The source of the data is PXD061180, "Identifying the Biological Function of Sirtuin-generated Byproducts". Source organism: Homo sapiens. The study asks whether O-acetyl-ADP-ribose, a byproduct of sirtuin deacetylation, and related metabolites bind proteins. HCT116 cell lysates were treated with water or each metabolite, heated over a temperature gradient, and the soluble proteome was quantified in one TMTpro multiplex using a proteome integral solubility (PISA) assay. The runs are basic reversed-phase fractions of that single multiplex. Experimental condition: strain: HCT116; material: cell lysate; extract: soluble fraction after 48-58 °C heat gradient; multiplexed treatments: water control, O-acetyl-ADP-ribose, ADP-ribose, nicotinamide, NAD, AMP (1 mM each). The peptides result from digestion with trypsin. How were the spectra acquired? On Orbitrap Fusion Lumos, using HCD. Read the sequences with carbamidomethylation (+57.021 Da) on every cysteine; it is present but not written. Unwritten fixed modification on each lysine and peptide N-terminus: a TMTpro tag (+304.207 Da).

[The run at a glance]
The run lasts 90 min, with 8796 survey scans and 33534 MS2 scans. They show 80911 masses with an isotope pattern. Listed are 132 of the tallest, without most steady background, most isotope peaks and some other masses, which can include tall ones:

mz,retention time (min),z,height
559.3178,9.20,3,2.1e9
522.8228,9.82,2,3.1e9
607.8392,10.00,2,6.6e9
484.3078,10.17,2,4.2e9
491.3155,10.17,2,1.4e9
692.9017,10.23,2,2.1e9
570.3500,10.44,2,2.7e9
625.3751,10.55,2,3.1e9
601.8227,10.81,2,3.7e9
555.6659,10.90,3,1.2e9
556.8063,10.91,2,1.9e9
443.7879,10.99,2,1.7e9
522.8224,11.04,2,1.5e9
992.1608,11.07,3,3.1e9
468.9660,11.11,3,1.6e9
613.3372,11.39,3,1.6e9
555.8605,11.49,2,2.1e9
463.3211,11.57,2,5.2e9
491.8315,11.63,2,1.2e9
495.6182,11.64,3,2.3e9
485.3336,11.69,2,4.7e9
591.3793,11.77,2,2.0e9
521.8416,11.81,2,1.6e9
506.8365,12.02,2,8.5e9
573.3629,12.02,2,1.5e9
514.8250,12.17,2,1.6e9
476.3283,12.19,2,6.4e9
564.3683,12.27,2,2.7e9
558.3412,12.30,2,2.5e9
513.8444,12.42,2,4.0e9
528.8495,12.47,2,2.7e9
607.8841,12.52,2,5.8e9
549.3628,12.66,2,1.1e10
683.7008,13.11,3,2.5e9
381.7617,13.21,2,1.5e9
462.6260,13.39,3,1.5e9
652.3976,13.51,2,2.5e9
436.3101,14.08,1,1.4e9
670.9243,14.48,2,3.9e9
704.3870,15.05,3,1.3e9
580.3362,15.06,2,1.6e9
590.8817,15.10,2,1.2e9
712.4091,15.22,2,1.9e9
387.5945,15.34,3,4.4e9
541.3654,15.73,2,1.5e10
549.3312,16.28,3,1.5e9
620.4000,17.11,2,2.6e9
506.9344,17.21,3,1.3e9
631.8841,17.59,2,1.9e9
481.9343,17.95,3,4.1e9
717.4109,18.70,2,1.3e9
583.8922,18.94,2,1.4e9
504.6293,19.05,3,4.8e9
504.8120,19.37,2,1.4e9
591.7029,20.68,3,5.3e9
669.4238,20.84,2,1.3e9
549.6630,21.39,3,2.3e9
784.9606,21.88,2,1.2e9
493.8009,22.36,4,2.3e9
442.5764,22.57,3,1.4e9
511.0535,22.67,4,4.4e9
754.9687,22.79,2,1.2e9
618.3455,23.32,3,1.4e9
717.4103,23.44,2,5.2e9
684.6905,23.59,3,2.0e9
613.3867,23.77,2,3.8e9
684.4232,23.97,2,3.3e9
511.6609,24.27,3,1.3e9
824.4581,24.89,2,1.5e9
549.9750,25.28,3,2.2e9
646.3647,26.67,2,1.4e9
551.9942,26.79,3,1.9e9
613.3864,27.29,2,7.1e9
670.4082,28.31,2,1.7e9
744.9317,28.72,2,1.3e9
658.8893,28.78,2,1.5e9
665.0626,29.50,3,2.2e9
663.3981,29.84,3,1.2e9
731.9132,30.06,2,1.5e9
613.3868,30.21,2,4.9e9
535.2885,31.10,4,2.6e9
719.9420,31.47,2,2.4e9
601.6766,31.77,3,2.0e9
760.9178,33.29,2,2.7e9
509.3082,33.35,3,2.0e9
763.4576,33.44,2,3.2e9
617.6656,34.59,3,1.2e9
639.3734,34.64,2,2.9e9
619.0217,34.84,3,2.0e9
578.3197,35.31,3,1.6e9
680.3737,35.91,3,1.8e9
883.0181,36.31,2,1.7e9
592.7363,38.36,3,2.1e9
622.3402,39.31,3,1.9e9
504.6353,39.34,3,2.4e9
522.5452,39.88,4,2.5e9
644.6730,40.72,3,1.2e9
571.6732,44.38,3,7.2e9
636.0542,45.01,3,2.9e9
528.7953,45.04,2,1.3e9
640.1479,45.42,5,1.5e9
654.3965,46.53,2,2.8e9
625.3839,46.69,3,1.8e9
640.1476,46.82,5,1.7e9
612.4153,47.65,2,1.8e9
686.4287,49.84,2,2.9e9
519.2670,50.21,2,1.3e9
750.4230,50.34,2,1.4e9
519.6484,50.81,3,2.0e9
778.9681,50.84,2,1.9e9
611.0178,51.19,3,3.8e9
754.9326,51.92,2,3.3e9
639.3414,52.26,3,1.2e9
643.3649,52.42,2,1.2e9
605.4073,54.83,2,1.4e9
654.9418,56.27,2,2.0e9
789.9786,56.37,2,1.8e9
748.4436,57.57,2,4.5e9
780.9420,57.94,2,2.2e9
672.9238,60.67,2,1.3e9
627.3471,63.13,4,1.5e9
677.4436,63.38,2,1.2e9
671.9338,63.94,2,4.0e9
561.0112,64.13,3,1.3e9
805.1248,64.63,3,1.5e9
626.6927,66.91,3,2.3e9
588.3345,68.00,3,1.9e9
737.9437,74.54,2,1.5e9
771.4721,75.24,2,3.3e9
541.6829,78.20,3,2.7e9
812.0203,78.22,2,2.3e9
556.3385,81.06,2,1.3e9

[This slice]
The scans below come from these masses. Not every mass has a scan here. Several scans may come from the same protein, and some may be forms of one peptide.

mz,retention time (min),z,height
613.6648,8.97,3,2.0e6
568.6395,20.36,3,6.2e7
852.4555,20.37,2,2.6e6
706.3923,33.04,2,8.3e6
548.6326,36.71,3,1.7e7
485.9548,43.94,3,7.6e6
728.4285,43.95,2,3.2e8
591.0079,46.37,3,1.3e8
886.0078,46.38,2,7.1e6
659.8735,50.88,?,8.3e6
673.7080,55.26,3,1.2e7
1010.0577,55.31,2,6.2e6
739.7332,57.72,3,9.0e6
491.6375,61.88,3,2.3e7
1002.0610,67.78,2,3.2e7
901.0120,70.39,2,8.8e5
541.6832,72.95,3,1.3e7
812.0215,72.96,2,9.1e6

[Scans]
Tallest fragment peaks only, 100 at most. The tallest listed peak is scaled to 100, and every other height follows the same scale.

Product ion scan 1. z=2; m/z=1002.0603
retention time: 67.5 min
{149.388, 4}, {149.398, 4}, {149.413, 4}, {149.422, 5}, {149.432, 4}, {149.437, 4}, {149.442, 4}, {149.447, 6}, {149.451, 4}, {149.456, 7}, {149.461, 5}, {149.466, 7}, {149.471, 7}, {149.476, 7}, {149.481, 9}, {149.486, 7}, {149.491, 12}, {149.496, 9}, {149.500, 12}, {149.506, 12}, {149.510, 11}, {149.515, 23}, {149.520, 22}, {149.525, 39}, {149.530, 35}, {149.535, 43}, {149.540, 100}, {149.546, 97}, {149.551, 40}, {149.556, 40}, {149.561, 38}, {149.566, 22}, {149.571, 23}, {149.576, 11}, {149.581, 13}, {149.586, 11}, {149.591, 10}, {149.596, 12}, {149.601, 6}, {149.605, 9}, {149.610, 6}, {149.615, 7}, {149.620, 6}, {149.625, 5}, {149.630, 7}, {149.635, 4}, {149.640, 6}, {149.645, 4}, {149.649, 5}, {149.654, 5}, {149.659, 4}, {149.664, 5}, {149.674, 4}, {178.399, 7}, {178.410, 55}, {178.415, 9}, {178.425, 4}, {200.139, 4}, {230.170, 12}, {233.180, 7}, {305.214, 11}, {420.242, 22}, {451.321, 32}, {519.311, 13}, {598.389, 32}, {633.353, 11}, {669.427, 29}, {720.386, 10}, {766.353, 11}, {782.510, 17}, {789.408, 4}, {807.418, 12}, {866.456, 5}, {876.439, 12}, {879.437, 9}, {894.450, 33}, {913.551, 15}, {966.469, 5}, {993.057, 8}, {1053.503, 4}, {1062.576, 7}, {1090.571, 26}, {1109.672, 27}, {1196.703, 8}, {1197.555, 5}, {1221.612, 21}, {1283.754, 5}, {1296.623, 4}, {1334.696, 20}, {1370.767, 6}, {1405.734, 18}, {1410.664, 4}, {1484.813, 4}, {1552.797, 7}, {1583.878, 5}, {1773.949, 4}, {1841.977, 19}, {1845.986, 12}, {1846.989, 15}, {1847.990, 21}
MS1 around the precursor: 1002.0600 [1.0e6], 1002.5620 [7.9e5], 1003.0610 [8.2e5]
Marked peaks: 451.321 [y1 +K], 598.389 [y2 +F], 669.427 [y3 +A], 782.510 [y4 +L], 913.551 [y5 +M], 1109.672 [y7 +PV], 1196.703 [y8 +S], 1370.767 [y10 +SS], 1484.813 [y11 +N], 1583.878 [y12 +V], 420.242 [b1 +D], 519.311 [b2 +V], 633.353 [b3 +N], 720.386 [b4 +S], 807.418 [b5 +S], 894.450 [b6 +S], 1090.571 [b8 +PV], 1221.612 [b9 +M], 1334.696 [b10 +L], 1405.734 [b11 +A], 1552.797 [b12 +F], 789.408 [b5-H2O], 876.439 [b6-H2O], 866.456 [a6], 1062.576 [a8], 993.057 [prec-H2O++], 305.214 [tag ion]
Call: DVNSSSPVMLAFK
Assignment confidence: 99%
Protein: Translin-associated protein X (TSNAX, Q99598)

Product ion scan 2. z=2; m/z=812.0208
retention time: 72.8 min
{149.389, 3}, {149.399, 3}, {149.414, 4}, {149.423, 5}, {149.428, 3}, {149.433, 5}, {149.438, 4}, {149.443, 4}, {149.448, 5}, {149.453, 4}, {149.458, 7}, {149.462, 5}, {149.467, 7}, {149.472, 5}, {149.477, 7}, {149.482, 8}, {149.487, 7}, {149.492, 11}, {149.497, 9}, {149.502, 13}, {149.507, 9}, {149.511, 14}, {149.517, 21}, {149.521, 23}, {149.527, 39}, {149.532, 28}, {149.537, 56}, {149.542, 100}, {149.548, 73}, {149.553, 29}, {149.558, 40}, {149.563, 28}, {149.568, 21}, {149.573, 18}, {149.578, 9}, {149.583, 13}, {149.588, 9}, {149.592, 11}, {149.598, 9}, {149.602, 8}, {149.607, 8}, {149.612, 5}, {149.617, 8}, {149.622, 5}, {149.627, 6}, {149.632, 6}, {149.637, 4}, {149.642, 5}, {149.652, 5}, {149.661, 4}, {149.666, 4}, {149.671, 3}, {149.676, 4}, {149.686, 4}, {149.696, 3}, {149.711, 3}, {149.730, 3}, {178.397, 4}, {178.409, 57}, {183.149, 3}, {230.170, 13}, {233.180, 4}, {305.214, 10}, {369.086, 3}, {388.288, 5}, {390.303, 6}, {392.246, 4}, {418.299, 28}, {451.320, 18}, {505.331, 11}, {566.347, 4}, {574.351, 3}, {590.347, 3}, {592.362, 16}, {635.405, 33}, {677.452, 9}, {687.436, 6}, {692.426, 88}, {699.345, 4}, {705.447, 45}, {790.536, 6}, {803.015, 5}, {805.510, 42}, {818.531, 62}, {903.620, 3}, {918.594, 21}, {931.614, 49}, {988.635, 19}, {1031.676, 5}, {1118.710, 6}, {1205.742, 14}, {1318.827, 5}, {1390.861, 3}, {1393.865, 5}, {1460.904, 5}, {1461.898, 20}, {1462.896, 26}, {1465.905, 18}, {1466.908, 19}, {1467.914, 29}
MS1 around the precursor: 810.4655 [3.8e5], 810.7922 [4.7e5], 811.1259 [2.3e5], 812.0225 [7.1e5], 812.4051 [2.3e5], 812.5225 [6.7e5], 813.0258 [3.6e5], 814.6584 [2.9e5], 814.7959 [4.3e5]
Marked peaks: 451.320 [y1 +K], 635.405 [y3 +PS], 692.426 [y4 +G], 805.510 [y5 +I], 918.594 [y6 +I], 1031.676 [y7 +L], 1118.710 [y8 +S], 1205.742 [y9 +S], 418.299 [b1 +L], 505.331 [b2 +S], 592.362 [b3 +S], 705.447 [b4 +L], 818.531 [b5 +I], 931.614 [b6 +I], 988.635 [b7 +G], 574.351 [b3-H2O], 687.436 [b4-H2O], 390.303 [a1], 677.452 [a4], 790.536 [a5], 903.620 [a6], 803.015 [prec-H2O++], 305.214 [tag ion]
Call: LSSLIIGPSK
Assignment confidence: 99%
Protein: La-related protein 4B (LARP4B, Q92615)

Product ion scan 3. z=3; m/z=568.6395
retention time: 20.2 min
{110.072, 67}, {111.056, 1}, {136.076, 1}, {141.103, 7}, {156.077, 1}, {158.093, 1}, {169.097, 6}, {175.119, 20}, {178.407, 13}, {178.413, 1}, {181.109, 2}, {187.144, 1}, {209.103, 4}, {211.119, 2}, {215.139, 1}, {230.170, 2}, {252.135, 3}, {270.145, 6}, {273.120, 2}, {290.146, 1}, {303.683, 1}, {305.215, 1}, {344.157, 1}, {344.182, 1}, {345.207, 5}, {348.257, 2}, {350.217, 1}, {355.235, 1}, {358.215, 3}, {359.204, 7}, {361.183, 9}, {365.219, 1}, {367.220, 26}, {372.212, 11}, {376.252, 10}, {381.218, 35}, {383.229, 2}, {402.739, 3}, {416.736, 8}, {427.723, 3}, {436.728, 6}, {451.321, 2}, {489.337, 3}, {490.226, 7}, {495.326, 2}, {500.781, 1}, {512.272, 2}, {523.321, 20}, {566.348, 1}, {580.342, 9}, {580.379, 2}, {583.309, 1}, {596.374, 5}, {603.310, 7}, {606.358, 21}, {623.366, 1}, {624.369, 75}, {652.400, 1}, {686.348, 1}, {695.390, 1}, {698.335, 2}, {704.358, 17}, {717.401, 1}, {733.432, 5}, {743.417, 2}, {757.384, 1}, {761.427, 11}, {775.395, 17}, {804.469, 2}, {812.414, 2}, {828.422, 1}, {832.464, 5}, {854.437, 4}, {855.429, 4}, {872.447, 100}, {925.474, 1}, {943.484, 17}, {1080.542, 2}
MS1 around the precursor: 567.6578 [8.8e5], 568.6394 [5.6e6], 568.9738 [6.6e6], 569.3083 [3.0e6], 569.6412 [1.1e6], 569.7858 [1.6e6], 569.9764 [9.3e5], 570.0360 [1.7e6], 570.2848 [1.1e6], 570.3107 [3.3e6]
Marked peaks: 175.119 [y1 +R], 290.146 [y2 +D], 361.183 [y3 +A], 490.226 [y4 +E], 603.310 [y5 +L], 704.358 [y6 +T], 775.395 [y7 +A], 872.447 [y8 +P], 436.728 [y8++], 943.484 [y9 +A], 1080.542 [y10 +H], 376.252 [b1 +A], 523.321 [b2 +F], 624.369 [b3 +T], 761.427 [b4 +H], 381.218 [b4++], 832.464 [b5 +A], 416.736 [b5++], 500.781 [b7++ +PA], 158.093 [y1-NH3], 273.120 [y2-NH3], 344.157 [y3-NH3], 686.348 [y6-H2O], 757.384 [y7-H2O], 854.437 [y8-H2O], 855.429 [y8-NH3], 427.723 [y8-H2O++], 925.474 [y9-H2O], 606.358 [b3-H2O], 743.417 [b4-H2O], 372.212 [b4-H2O++], 348.257 [a1], 495.326 [a2], 596.374 [a3], 733.432 [a4], 804.469 [a5], 141.103 [internal AP-CO], 169.097 [internal AP], 181.109 [internal HA-CO], 187.144 [internal TL-CO], 209.103 [internal HA], 215.139 [internal TL], 252.135 [internal PAT-H2O], 270.145 [internal PAT], 344.182 [internal TLE], 383.229 [internal PATL], 512.272 [internal PATLE], 583.309 [internal PATLEA], 110.072 [imm(H)], 305.215 [tag ion]
Call: AFTHAPATLEADR
Assignment confidence: 99%
Protein: Activator of 90 kDa heat shock protein ATPase homolog 1 (AHSA1, O95433)

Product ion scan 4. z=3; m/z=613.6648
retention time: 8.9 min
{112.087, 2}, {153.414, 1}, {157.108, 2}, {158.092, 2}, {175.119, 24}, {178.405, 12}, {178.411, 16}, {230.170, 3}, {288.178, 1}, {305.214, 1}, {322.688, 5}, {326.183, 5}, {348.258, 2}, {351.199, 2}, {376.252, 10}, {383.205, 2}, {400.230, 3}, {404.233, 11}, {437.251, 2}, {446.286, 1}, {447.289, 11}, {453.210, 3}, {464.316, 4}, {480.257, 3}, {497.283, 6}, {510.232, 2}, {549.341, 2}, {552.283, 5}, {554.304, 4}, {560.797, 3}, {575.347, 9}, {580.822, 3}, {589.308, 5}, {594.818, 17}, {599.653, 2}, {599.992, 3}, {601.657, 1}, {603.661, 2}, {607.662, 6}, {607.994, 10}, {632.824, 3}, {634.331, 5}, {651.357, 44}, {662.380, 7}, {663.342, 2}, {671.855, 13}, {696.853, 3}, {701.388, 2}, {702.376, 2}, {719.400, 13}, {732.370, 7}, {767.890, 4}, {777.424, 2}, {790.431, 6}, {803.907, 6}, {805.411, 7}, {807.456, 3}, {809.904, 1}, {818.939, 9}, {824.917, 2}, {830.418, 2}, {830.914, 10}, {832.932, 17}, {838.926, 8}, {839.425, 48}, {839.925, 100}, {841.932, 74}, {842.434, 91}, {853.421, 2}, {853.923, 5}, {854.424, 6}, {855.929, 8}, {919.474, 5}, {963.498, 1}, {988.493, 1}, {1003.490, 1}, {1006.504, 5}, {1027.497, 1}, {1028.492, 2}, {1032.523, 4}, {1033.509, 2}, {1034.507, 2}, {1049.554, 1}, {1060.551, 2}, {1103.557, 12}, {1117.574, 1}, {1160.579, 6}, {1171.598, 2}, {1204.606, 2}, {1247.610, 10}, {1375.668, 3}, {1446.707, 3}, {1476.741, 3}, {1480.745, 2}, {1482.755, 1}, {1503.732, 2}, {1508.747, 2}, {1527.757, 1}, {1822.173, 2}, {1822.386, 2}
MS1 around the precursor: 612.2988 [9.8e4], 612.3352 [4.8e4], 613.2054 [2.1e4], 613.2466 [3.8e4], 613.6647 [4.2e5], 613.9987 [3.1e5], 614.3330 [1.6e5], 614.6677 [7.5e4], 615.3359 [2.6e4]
Marked peaks: 175.119 [y1 +R], 400.230 [y3 +PQ], 497.283 [y4 +P], 554.304 [y5 +G], 651.357 [y6 +P], 326.183 [y6++], 807.456 [y7 +R], 404.233 [y7++], 560.797 [y10++ +PSE], 589.308 [y11++ +G], 632.824 [y12++ +S], 696.853 [y13++ +Q], 732.370 [y14++ +A], 376.252 [b1 +A], 447.289 [b2 +A], 575.347 [b3 +Q], 662.380 [b4 +S], 719.400 [b5 +G], 1032.523 [b8 +PSE], 594.818 [b9++ +R], 671.855 [b11++ +PG], 832.932 [b14++ +PPQ], 157.108 [y1-H2O], 158.092 [y1-NH3], 383.205 [y3-NH3], 480.257 [y4-NH3], 634.331 [y6-NH3], 790.431 [y7-NH3], 919.474 [y8-NH3], 1006.504 [y9-NH3], 1103.557 [y10-NH3], 552.283 [y10-NH3++], 1160.579 [y11-NH3], 1247.610 [y12-NH3], 1375.668 [y13-NH3], 1446.707 [y14-NH3], 701.388 [b5-H2O], 702.376 [b5-NH3], 1171.598 [b9-NH3], 663.342 [b11-NH3++], 348.258 [a1], 607.662 [prec-H2O+++], 607.994 [prec-NH3+++], 112.087 [imm(R-NH3)], 305.214 [tag ion]
Call: AAQSGPSERPGPPQR
Assignment confidence: 99%
Protein: Disintegrin and metalloproteinase domain-containing protein 15 (ADAM15, Q13444)

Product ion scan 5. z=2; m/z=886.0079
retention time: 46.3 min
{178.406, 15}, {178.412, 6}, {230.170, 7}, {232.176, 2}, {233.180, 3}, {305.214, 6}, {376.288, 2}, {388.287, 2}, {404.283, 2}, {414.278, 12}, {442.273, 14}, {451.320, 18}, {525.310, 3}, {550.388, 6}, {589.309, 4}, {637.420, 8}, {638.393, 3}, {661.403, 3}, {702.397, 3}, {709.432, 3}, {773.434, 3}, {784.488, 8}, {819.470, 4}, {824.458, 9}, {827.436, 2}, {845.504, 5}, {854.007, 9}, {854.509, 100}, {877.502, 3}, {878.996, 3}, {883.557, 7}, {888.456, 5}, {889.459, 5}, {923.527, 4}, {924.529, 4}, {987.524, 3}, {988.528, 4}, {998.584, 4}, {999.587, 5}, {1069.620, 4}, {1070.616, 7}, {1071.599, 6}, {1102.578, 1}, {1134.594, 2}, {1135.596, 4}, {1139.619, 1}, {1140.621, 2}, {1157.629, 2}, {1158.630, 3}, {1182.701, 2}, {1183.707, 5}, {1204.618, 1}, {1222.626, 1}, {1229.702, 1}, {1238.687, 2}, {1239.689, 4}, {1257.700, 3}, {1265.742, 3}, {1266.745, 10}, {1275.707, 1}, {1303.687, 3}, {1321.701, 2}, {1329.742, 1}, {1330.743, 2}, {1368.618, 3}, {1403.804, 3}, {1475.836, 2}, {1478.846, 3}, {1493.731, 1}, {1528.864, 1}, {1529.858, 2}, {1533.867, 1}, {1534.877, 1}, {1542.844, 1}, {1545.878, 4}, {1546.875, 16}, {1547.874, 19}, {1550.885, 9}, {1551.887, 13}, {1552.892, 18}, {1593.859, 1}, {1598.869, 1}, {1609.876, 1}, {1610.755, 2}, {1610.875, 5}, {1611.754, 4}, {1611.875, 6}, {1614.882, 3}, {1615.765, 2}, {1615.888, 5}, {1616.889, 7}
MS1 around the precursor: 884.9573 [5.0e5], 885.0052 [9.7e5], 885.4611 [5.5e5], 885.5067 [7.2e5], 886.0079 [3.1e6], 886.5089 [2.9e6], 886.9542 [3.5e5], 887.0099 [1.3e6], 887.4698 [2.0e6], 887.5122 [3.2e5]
Marked peaks: 451.320 [y1 +K], 550.388 [y2 +V], 637.420 [y3 +S], 784.488 [y4 +F], 883.557 [y5 +V], 998.584 [y6 +D], 1069.620 [y7 +A], 1182.701 [y8 +L], 1329.742 [y9 +M(+15.99)], 442.273 [b1 +H], 589.309 [b2 +M(+15.99)], 702.397 [b3 +L], 773.434 [b4 +A], 888.456 [b5 +D], 987.524 [b6 +V], 1134.594 [b7 +F], 1265.742 [y9-CH4SO], 525.310 [b2-CH4SO], 638.393 [b3-CH4SO], 709.432 [b4-CH4SO], 824.458 [b5-CH4SO], 923.527 [b6-CH4SO], 1157.629 [b8-CH4SO], 414.278 [a1], 854.007 [prec-CH4SO++], 305.214 [tag ion], 889.459 [b5 iso1]
Call: HM(+15.99)LADVFSVK
Assignment confidence: 99%
Protein: Translin-associated protein X (TSNAX, Q99598)

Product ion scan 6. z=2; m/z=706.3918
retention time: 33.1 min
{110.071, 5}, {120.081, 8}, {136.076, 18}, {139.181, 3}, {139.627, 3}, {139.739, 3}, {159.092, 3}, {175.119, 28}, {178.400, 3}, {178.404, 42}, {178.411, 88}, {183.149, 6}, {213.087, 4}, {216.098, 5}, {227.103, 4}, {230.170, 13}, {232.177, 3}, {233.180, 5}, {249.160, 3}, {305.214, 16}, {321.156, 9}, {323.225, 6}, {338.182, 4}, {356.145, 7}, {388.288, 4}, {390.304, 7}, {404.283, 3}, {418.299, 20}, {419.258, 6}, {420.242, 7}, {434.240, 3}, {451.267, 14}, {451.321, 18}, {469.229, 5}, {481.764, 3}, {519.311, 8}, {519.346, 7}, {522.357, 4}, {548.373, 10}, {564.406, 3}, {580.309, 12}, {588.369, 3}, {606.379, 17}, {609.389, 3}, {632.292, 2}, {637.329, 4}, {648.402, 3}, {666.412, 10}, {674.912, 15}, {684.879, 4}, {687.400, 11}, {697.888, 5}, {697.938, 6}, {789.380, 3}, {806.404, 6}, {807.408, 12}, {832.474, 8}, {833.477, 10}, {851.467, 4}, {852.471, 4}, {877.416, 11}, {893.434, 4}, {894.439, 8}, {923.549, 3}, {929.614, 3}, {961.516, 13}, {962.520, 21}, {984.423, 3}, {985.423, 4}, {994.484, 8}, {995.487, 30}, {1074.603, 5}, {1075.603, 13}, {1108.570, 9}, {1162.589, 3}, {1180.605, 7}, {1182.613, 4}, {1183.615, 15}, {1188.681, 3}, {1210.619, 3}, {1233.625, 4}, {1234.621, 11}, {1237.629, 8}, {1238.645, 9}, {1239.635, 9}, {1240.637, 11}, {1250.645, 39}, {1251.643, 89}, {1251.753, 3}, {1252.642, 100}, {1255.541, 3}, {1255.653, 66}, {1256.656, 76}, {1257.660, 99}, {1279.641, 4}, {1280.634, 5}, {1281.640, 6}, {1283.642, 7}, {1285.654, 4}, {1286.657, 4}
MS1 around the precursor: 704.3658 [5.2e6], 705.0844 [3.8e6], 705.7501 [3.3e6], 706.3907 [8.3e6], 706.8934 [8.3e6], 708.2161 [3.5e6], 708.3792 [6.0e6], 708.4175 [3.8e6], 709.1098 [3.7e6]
Marked peaks: 175.119 [y1 +R], 338.182 [y2 +Y], 451.267 [y3 +L], 580.309 [y4 +E], 806.404 [y6 +PE], 893.434 [y7 +S], 994.484 [y8 +T], 418.299 [b1 +L], 519.346 [b2 +T], 606.379 [b3 +S], 832.474 [b5 +PE], 961.516 [b6 +E], 1074.603 [b7 +L], 321.156 [y2-NH3], 434.240 [y3-NH3], 789.380 [y6-NH3], 588.369 [b3-H2O], 390.304 [a1], 136.076 [imm(Y)], 305.214 [tag ion]
Call: LTSPEELYR
Assignment confidence: 99%
Protein: Activator of 90 kDa heat shock protein ATPase homolog 1 (AHSA1, O95433)

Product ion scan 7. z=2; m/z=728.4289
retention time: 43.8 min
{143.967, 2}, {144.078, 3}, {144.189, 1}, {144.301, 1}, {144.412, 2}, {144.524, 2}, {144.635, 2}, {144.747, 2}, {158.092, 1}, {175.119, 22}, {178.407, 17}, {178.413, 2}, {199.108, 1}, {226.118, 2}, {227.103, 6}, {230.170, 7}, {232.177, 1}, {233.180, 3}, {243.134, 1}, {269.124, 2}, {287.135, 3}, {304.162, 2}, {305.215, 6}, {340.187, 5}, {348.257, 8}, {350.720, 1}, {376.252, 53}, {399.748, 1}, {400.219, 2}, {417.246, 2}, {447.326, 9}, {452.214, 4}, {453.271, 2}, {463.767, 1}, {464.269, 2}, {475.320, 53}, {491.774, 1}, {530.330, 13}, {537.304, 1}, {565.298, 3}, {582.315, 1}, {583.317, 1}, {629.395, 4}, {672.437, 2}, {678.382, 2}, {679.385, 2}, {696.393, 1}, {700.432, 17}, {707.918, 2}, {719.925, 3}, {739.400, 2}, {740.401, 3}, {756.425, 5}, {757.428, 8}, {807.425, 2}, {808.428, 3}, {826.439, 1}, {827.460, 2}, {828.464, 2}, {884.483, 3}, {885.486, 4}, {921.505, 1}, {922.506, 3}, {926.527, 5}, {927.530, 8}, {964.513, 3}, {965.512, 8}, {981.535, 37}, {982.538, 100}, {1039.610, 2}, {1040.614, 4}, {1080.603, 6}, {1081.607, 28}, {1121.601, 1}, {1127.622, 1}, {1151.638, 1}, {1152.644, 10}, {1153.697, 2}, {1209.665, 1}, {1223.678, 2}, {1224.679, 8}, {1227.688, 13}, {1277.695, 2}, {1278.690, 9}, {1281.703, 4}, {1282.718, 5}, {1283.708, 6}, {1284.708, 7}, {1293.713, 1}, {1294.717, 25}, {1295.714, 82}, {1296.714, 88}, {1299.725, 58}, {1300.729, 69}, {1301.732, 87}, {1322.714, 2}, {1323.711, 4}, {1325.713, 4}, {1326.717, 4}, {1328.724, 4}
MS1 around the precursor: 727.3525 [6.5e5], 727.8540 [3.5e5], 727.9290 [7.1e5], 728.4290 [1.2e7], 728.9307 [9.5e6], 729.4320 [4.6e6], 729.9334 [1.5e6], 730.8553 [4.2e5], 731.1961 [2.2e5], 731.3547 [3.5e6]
Marked peaks: 175.119 [y1 +R], 304.162 [y2 +E], 417.246 [y3 +L], 530.330 [y4 +L], 756.425 [y6 +PE], 827.460 [y7 +A], 884.483 [y8 +G], 981.535 [y9 +P], 1080.603 [y10 +V], 376.252 [b1 +A], 475.320 [b2 +V], 629.395 [b4 +PG], 700.432 [b5 +A], 926.527 [b7 +PE], 1039.610 [b8 +L], 158.092 [y1-NH3], 287.135 [y2-NH3], 400.219 [y3-NH3], 739.400 [y6-NH3], 964.513 [y9-NH3], 348.257 [a1], 447.326 [a2], 672.437 [a5], 226.118 [internal PGA], 340.187 [internal PEL], 452.214 [internal PGAPE], 453.271 [internal PELL], 565.298 [internal PGAPEL], 582.315 [internal PELLE], 305.215 [tag ion]
Call: AVPGAPELLER
Assignment confidence: 99%
Protein: Chronophin (PDXP, Q96GD0)

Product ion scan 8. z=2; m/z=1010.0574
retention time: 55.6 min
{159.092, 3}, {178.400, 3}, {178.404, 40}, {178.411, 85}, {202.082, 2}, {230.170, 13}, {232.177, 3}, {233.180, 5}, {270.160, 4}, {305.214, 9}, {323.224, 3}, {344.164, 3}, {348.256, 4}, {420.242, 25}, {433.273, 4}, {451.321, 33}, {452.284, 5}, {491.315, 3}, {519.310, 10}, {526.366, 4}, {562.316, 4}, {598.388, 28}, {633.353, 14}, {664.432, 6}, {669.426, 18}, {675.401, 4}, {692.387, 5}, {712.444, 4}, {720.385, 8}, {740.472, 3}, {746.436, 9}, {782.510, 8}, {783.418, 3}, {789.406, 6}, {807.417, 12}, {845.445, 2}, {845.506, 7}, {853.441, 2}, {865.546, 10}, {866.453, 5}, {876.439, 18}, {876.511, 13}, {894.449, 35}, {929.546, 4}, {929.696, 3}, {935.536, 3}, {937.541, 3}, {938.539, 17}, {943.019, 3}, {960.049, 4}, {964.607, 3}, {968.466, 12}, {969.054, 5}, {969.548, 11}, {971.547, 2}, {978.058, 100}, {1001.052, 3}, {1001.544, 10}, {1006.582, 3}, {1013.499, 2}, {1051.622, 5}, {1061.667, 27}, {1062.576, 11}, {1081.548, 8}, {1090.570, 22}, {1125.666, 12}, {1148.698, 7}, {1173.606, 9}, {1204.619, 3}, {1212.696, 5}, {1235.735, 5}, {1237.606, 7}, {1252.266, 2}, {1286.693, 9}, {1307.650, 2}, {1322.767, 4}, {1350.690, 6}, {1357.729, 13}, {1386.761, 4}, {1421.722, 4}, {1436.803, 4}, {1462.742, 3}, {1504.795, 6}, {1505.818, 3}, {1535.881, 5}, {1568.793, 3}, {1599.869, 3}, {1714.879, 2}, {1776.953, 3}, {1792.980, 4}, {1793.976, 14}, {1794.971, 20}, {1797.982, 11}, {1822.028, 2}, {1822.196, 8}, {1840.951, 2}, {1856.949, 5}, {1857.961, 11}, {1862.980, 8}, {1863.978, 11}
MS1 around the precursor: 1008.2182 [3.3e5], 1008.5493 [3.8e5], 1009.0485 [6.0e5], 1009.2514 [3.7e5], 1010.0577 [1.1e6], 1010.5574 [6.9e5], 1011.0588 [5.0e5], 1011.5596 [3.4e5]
Against scan 1, the neutral mass is about 15.99 Da heavier. Shared peaks include that scan's b4, b5, b6, b8, y1, y2, y3 and y4. Shifted by that mass: scan 1's b9 to 1237.606, b10 to 1350.690, b11 to 1421.722, b12 to 1568.793, y5 to 929.546.
Marked peaks: 451.321 [y1 +K], 598.388 [y2 +F], 669.426 [y3 +A], 782.510 [y4 +L], 929.546 [y5 +M(+15.99)], 1125.666 [y7 +PV], 1212.696 [y8 +S], 1386.761 [y10 +SS], 1599.869 [y12 +VN], 420.242 [b1 +D], 519.310 [b2 +V], 633.353 [b3 +N], 720.385 [b4 +S], 807.417 [b5 +S], 894.449 [b6 +S], 1090.570 [b8 +PV], 1237.606 [b9 +M(+15.99)], 1350.690 [b10 +L], 1421.722 [b11 +A], 1568.793 [b12 +F], 865.546 [y5-CH4SO], 1061.667 [y7-CH4SO], 1148.698 [y8-CH4SO], 1235.735 [y9-CH4SO], 1322.767 [y10-CH4SO], 1436.803 [y11-CH4SO], 1535.881 [y12-CH4SO], 789.406 [b5-H2O], 876.439 [b6-H2O], 1173.606 [b9-CH4SO], 1286.693 [b10-CH4SO], 1357.729 [b11-CH4SO], 1504.795 [b12-CH4SO], 491.315 [a2], 692.387 [a4], 866.453 [a6], 1062.576 [a8], 978.058 [prec-CH4SO++], 1001.052 [prec-H2O++], 1001.544 [prec-NH3++], 344.164 [internal PVM(+15.99)], 305.214 [tag ion]
Call: DVNSSSPVM(+15.99)LAFK
Assignment confidence: 99%
Protein: Translin-associated protein X (TSNAX, Q99598)

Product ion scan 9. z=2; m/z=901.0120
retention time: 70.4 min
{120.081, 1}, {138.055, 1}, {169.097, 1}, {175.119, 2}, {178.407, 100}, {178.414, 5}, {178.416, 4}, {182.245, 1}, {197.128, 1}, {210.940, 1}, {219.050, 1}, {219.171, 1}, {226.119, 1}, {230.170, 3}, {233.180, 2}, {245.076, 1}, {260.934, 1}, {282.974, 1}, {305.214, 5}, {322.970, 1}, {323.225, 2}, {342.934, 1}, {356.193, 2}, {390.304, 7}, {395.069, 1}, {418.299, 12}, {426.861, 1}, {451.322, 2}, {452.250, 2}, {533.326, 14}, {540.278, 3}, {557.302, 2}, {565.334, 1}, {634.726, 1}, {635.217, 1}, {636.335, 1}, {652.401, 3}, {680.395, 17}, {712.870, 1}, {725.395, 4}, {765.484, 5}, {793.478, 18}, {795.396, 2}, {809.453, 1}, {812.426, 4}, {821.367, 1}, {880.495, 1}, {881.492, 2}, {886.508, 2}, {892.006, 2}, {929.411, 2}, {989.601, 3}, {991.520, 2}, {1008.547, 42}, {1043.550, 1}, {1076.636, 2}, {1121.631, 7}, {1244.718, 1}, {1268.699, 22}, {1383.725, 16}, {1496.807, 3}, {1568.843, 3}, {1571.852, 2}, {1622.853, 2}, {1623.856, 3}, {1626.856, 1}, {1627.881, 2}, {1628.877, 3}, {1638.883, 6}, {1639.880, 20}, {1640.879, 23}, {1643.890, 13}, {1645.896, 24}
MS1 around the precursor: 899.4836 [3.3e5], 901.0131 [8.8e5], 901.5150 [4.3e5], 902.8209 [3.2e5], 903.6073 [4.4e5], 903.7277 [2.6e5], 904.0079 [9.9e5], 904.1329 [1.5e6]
Marked peaks: 175.119 [y1 +R], 557.302 [y5], 725.395 [y7 +PA], 812.426 [y8 +S], 1008.547 [y10 +PV], 1121.631 [y11 +I], 1268.699 [y12 +F], 1383.725 [y13 +D], 418.299 [b1 +I], 533.326 [b2 +D], 680.395 [b3 +F], 793.478 [b4 +I], 989.601 [b6 +PV], 1076.636 [b7 +S], 1244.718 [b9 +PA], 356.193 [y3-NH3], 540.278 [y5-NH3], 795.396 [y8-NH3], 991.520 [y10-NH3], 390.304 [a1], 652.401 [a3], 765.484 [a4], 892.006 [prec-H2O++], 169.097 [internal PA], 197.128 [internal PV], 452.250 [internal PVSPA], 120.081 [imm(F)], 305.214 [tag ion]
Call: IDFIPVSPAPSPTR
Assignment confidence: 99%
Protein: PPP2R1A-PPP2R2A-interacting phosphatase regulator 1 (PABIR1, Q96E09)

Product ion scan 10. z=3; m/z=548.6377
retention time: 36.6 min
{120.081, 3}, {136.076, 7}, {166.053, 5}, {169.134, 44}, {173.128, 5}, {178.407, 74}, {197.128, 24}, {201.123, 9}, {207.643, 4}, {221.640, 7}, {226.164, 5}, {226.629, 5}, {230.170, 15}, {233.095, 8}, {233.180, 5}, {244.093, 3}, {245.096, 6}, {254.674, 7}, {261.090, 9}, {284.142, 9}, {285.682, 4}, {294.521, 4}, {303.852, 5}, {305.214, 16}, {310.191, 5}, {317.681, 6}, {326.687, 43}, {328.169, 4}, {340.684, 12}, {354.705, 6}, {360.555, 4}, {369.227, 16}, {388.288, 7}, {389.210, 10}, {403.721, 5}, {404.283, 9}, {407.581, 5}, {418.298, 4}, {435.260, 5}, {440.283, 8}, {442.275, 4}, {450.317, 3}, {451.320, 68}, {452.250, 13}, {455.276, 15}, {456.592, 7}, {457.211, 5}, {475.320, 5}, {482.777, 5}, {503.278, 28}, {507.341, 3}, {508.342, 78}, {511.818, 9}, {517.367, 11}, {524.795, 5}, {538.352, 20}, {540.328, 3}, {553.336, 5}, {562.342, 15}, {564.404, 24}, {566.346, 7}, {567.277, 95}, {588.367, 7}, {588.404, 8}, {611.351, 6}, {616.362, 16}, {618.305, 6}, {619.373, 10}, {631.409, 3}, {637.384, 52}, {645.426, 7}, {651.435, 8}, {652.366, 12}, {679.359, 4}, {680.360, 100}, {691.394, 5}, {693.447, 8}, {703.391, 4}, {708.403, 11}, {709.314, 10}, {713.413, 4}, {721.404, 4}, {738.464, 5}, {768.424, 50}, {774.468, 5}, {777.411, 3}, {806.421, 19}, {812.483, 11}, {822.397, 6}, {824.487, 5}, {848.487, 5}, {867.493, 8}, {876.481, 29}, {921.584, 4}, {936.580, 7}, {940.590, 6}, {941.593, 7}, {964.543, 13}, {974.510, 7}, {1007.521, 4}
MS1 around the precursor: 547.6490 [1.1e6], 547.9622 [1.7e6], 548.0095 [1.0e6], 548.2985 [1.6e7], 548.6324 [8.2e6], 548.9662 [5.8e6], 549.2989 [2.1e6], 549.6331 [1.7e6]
Marked peaks: 451.320 [y1 +K], 226.164 [y1++], 508.342 [y2 +G], 254.674 [y2++], 637.384 [y3 +E], 768.424 [y4 +M], 867.493 [y5 +V], 964.543 [y6 +P], 482.777 [y6++], 452.250 [b1 +M(+15.99)], 567.277 [b2 +D], 680.360 [b3 +I], 777.411 [b4 +P], 876.481 [b5 +V], 1007.521 [b6 +M], 619.373 [y3-H2O], 310.191 [y3-H2O++], 503.278 [b2-CH4SO], 616.362 [b3-CH4SO], 713.413 [b4-CH4SO], 812.483 [b5-CH4SO], 652.366 [a3], 848.487 [a5], 169.134 [internal PV-CO], 197.128 [internal PV], 233.095 [internal ME-CO], 261.090 [internal ME], 328.169 [internal PVM], 457.211 [internal PVME], 305.214 [tag ion]
Call: M(+15.99)DIPVMEGK
Assignment confidence: 99%
Protein: Putative monooxygenase p33MONOX (KIAA1191, Q96A73)

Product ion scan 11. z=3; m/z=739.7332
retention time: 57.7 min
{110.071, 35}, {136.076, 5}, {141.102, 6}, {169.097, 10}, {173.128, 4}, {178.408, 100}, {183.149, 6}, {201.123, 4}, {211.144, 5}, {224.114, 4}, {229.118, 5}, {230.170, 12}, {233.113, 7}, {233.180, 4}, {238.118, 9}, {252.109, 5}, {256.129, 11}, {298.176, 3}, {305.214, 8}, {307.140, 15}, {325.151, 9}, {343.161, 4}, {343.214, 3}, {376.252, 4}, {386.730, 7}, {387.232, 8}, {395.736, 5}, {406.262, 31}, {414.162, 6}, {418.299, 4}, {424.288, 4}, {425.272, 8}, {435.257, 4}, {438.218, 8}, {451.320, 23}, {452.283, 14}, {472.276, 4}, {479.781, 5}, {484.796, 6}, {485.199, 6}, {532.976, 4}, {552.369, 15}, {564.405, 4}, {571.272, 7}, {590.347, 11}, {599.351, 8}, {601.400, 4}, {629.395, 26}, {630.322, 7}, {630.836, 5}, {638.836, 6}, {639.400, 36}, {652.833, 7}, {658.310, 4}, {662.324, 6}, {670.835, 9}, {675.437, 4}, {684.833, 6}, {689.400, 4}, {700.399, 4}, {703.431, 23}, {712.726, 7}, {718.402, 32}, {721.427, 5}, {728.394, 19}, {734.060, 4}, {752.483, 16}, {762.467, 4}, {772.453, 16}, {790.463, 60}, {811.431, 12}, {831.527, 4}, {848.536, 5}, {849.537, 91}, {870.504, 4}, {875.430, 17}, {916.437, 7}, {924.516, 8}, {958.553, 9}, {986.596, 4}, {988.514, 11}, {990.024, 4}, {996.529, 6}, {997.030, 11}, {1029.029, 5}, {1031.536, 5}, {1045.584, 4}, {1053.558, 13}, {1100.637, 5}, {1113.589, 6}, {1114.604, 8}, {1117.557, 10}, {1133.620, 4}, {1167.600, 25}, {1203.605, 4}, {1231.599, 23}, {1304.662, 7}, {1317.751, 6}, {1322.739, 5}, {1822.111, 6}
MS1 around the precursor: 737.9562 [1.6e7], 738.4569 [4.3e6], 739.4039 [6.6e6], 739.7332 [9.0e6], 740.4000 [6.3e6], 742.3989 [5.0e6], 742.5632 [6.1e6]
Marked peaks: 451.320 [y1 +K], 552.369 [y2 +T], 639.400 [y3 +S], 752.483 [y4 +L], 849.537 [y5 +P], 425.272 [y5++], 986.596 [y6 +H], 1100.637 [y7 +N], 452.283 [b1 +F], 599.351 [b2 +F], 728.394 [b3 +E], 875.430 [b4 +M(+15.99)], 988.514 [b5 +I], 1117.557 [b6 +E], 1231.599 [b7 +N], 684.833 [b8++ +H], 831.527 [y5-H2O], 484.796 [y6-H2O++], 811.431 [b4-CH4SO], 924.516 [b5-CH4SO], 1053.558 [b6-CH4SO], 1167.600 [b7-CH4SO], 1304.662 [b8-CH4SO], 424.288 [a1], 700.399 [a3], 1203.605 [a7], 718.402 [prec-CH4SO+++], 734.060 [prec-NH3+++], 298.176 [internal PLS], 110.071 [imm(H)], 305.214 [tag ion]
Call: FFEM(+15.99)IENHPLSTK
Assignment confidence: 99%
Protein: Ubiquitin conjugation factor E4 B (UBE4B, O95155)

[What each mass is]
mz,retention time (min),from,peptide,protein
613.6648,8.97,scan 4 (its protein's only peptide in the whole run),AAQSGPSERPGPPQR,ADAM15 (rests on one peptide)
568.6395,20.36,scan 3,AFTHAPATLEADR,AHSA1
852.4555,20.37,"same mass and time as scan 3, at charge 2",AFTHAPATLEADR,AHSA1
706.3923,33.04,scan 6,LTSPEELYR,AHSA1
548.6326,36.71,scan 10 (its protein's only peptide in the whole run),M(+15.99)DIPVMEGK,KIAA1191 (rests on one peptide)
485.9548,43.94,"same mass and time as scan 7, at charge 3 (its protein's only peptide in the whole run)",AVPGAPELLER,PDXP (rests on one peptide)
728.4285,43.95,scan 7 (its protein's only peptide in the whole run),AVPGAPELLER,PDXP (rests on one peptide)
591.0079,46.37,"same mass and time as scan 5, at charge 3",HM(+15.99)LADVFSVK,TSNAX
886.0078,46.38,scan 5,HM(+15.99)LADVFSVK,TSNAX
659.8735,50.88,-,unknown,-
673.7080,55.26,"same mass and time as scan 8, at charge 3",DVNSSSPVM(+15.99)LAFK,TSNAX
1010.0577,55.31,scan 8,DVNSSSPVM(+15.99)LAFK,TSNAX
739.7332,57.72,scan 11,FFEM(+15.99)IENHPLSTK,UBE4B
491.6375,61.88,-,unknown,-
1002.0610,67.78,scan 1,DVNSSSPVMLAFK,TSNAX
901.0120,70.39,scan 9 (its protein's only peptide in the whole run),IDFIPVSPAPSPTR,PABIR1 (rests on one peptide)
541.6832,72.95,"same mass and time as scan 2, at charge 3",LSSLIIGPSK,LARP4B
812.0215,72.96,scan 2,LSSLIIGPSK,LARP4B

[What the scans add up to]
- Scans 1, 5 and 8: 2 peptides of Translin-associated protein X (TSNAX, Q99598). These scans cover residues 28-40 and 270-279 of its 290 residues.
- Scans 3 and 6: 2 peptides of Activator of 90 kDa heat shock protein ATPase homolog 1 (AHSA1, O95433). These scans cover residues 216-224 and 234-246 of its 338 residues.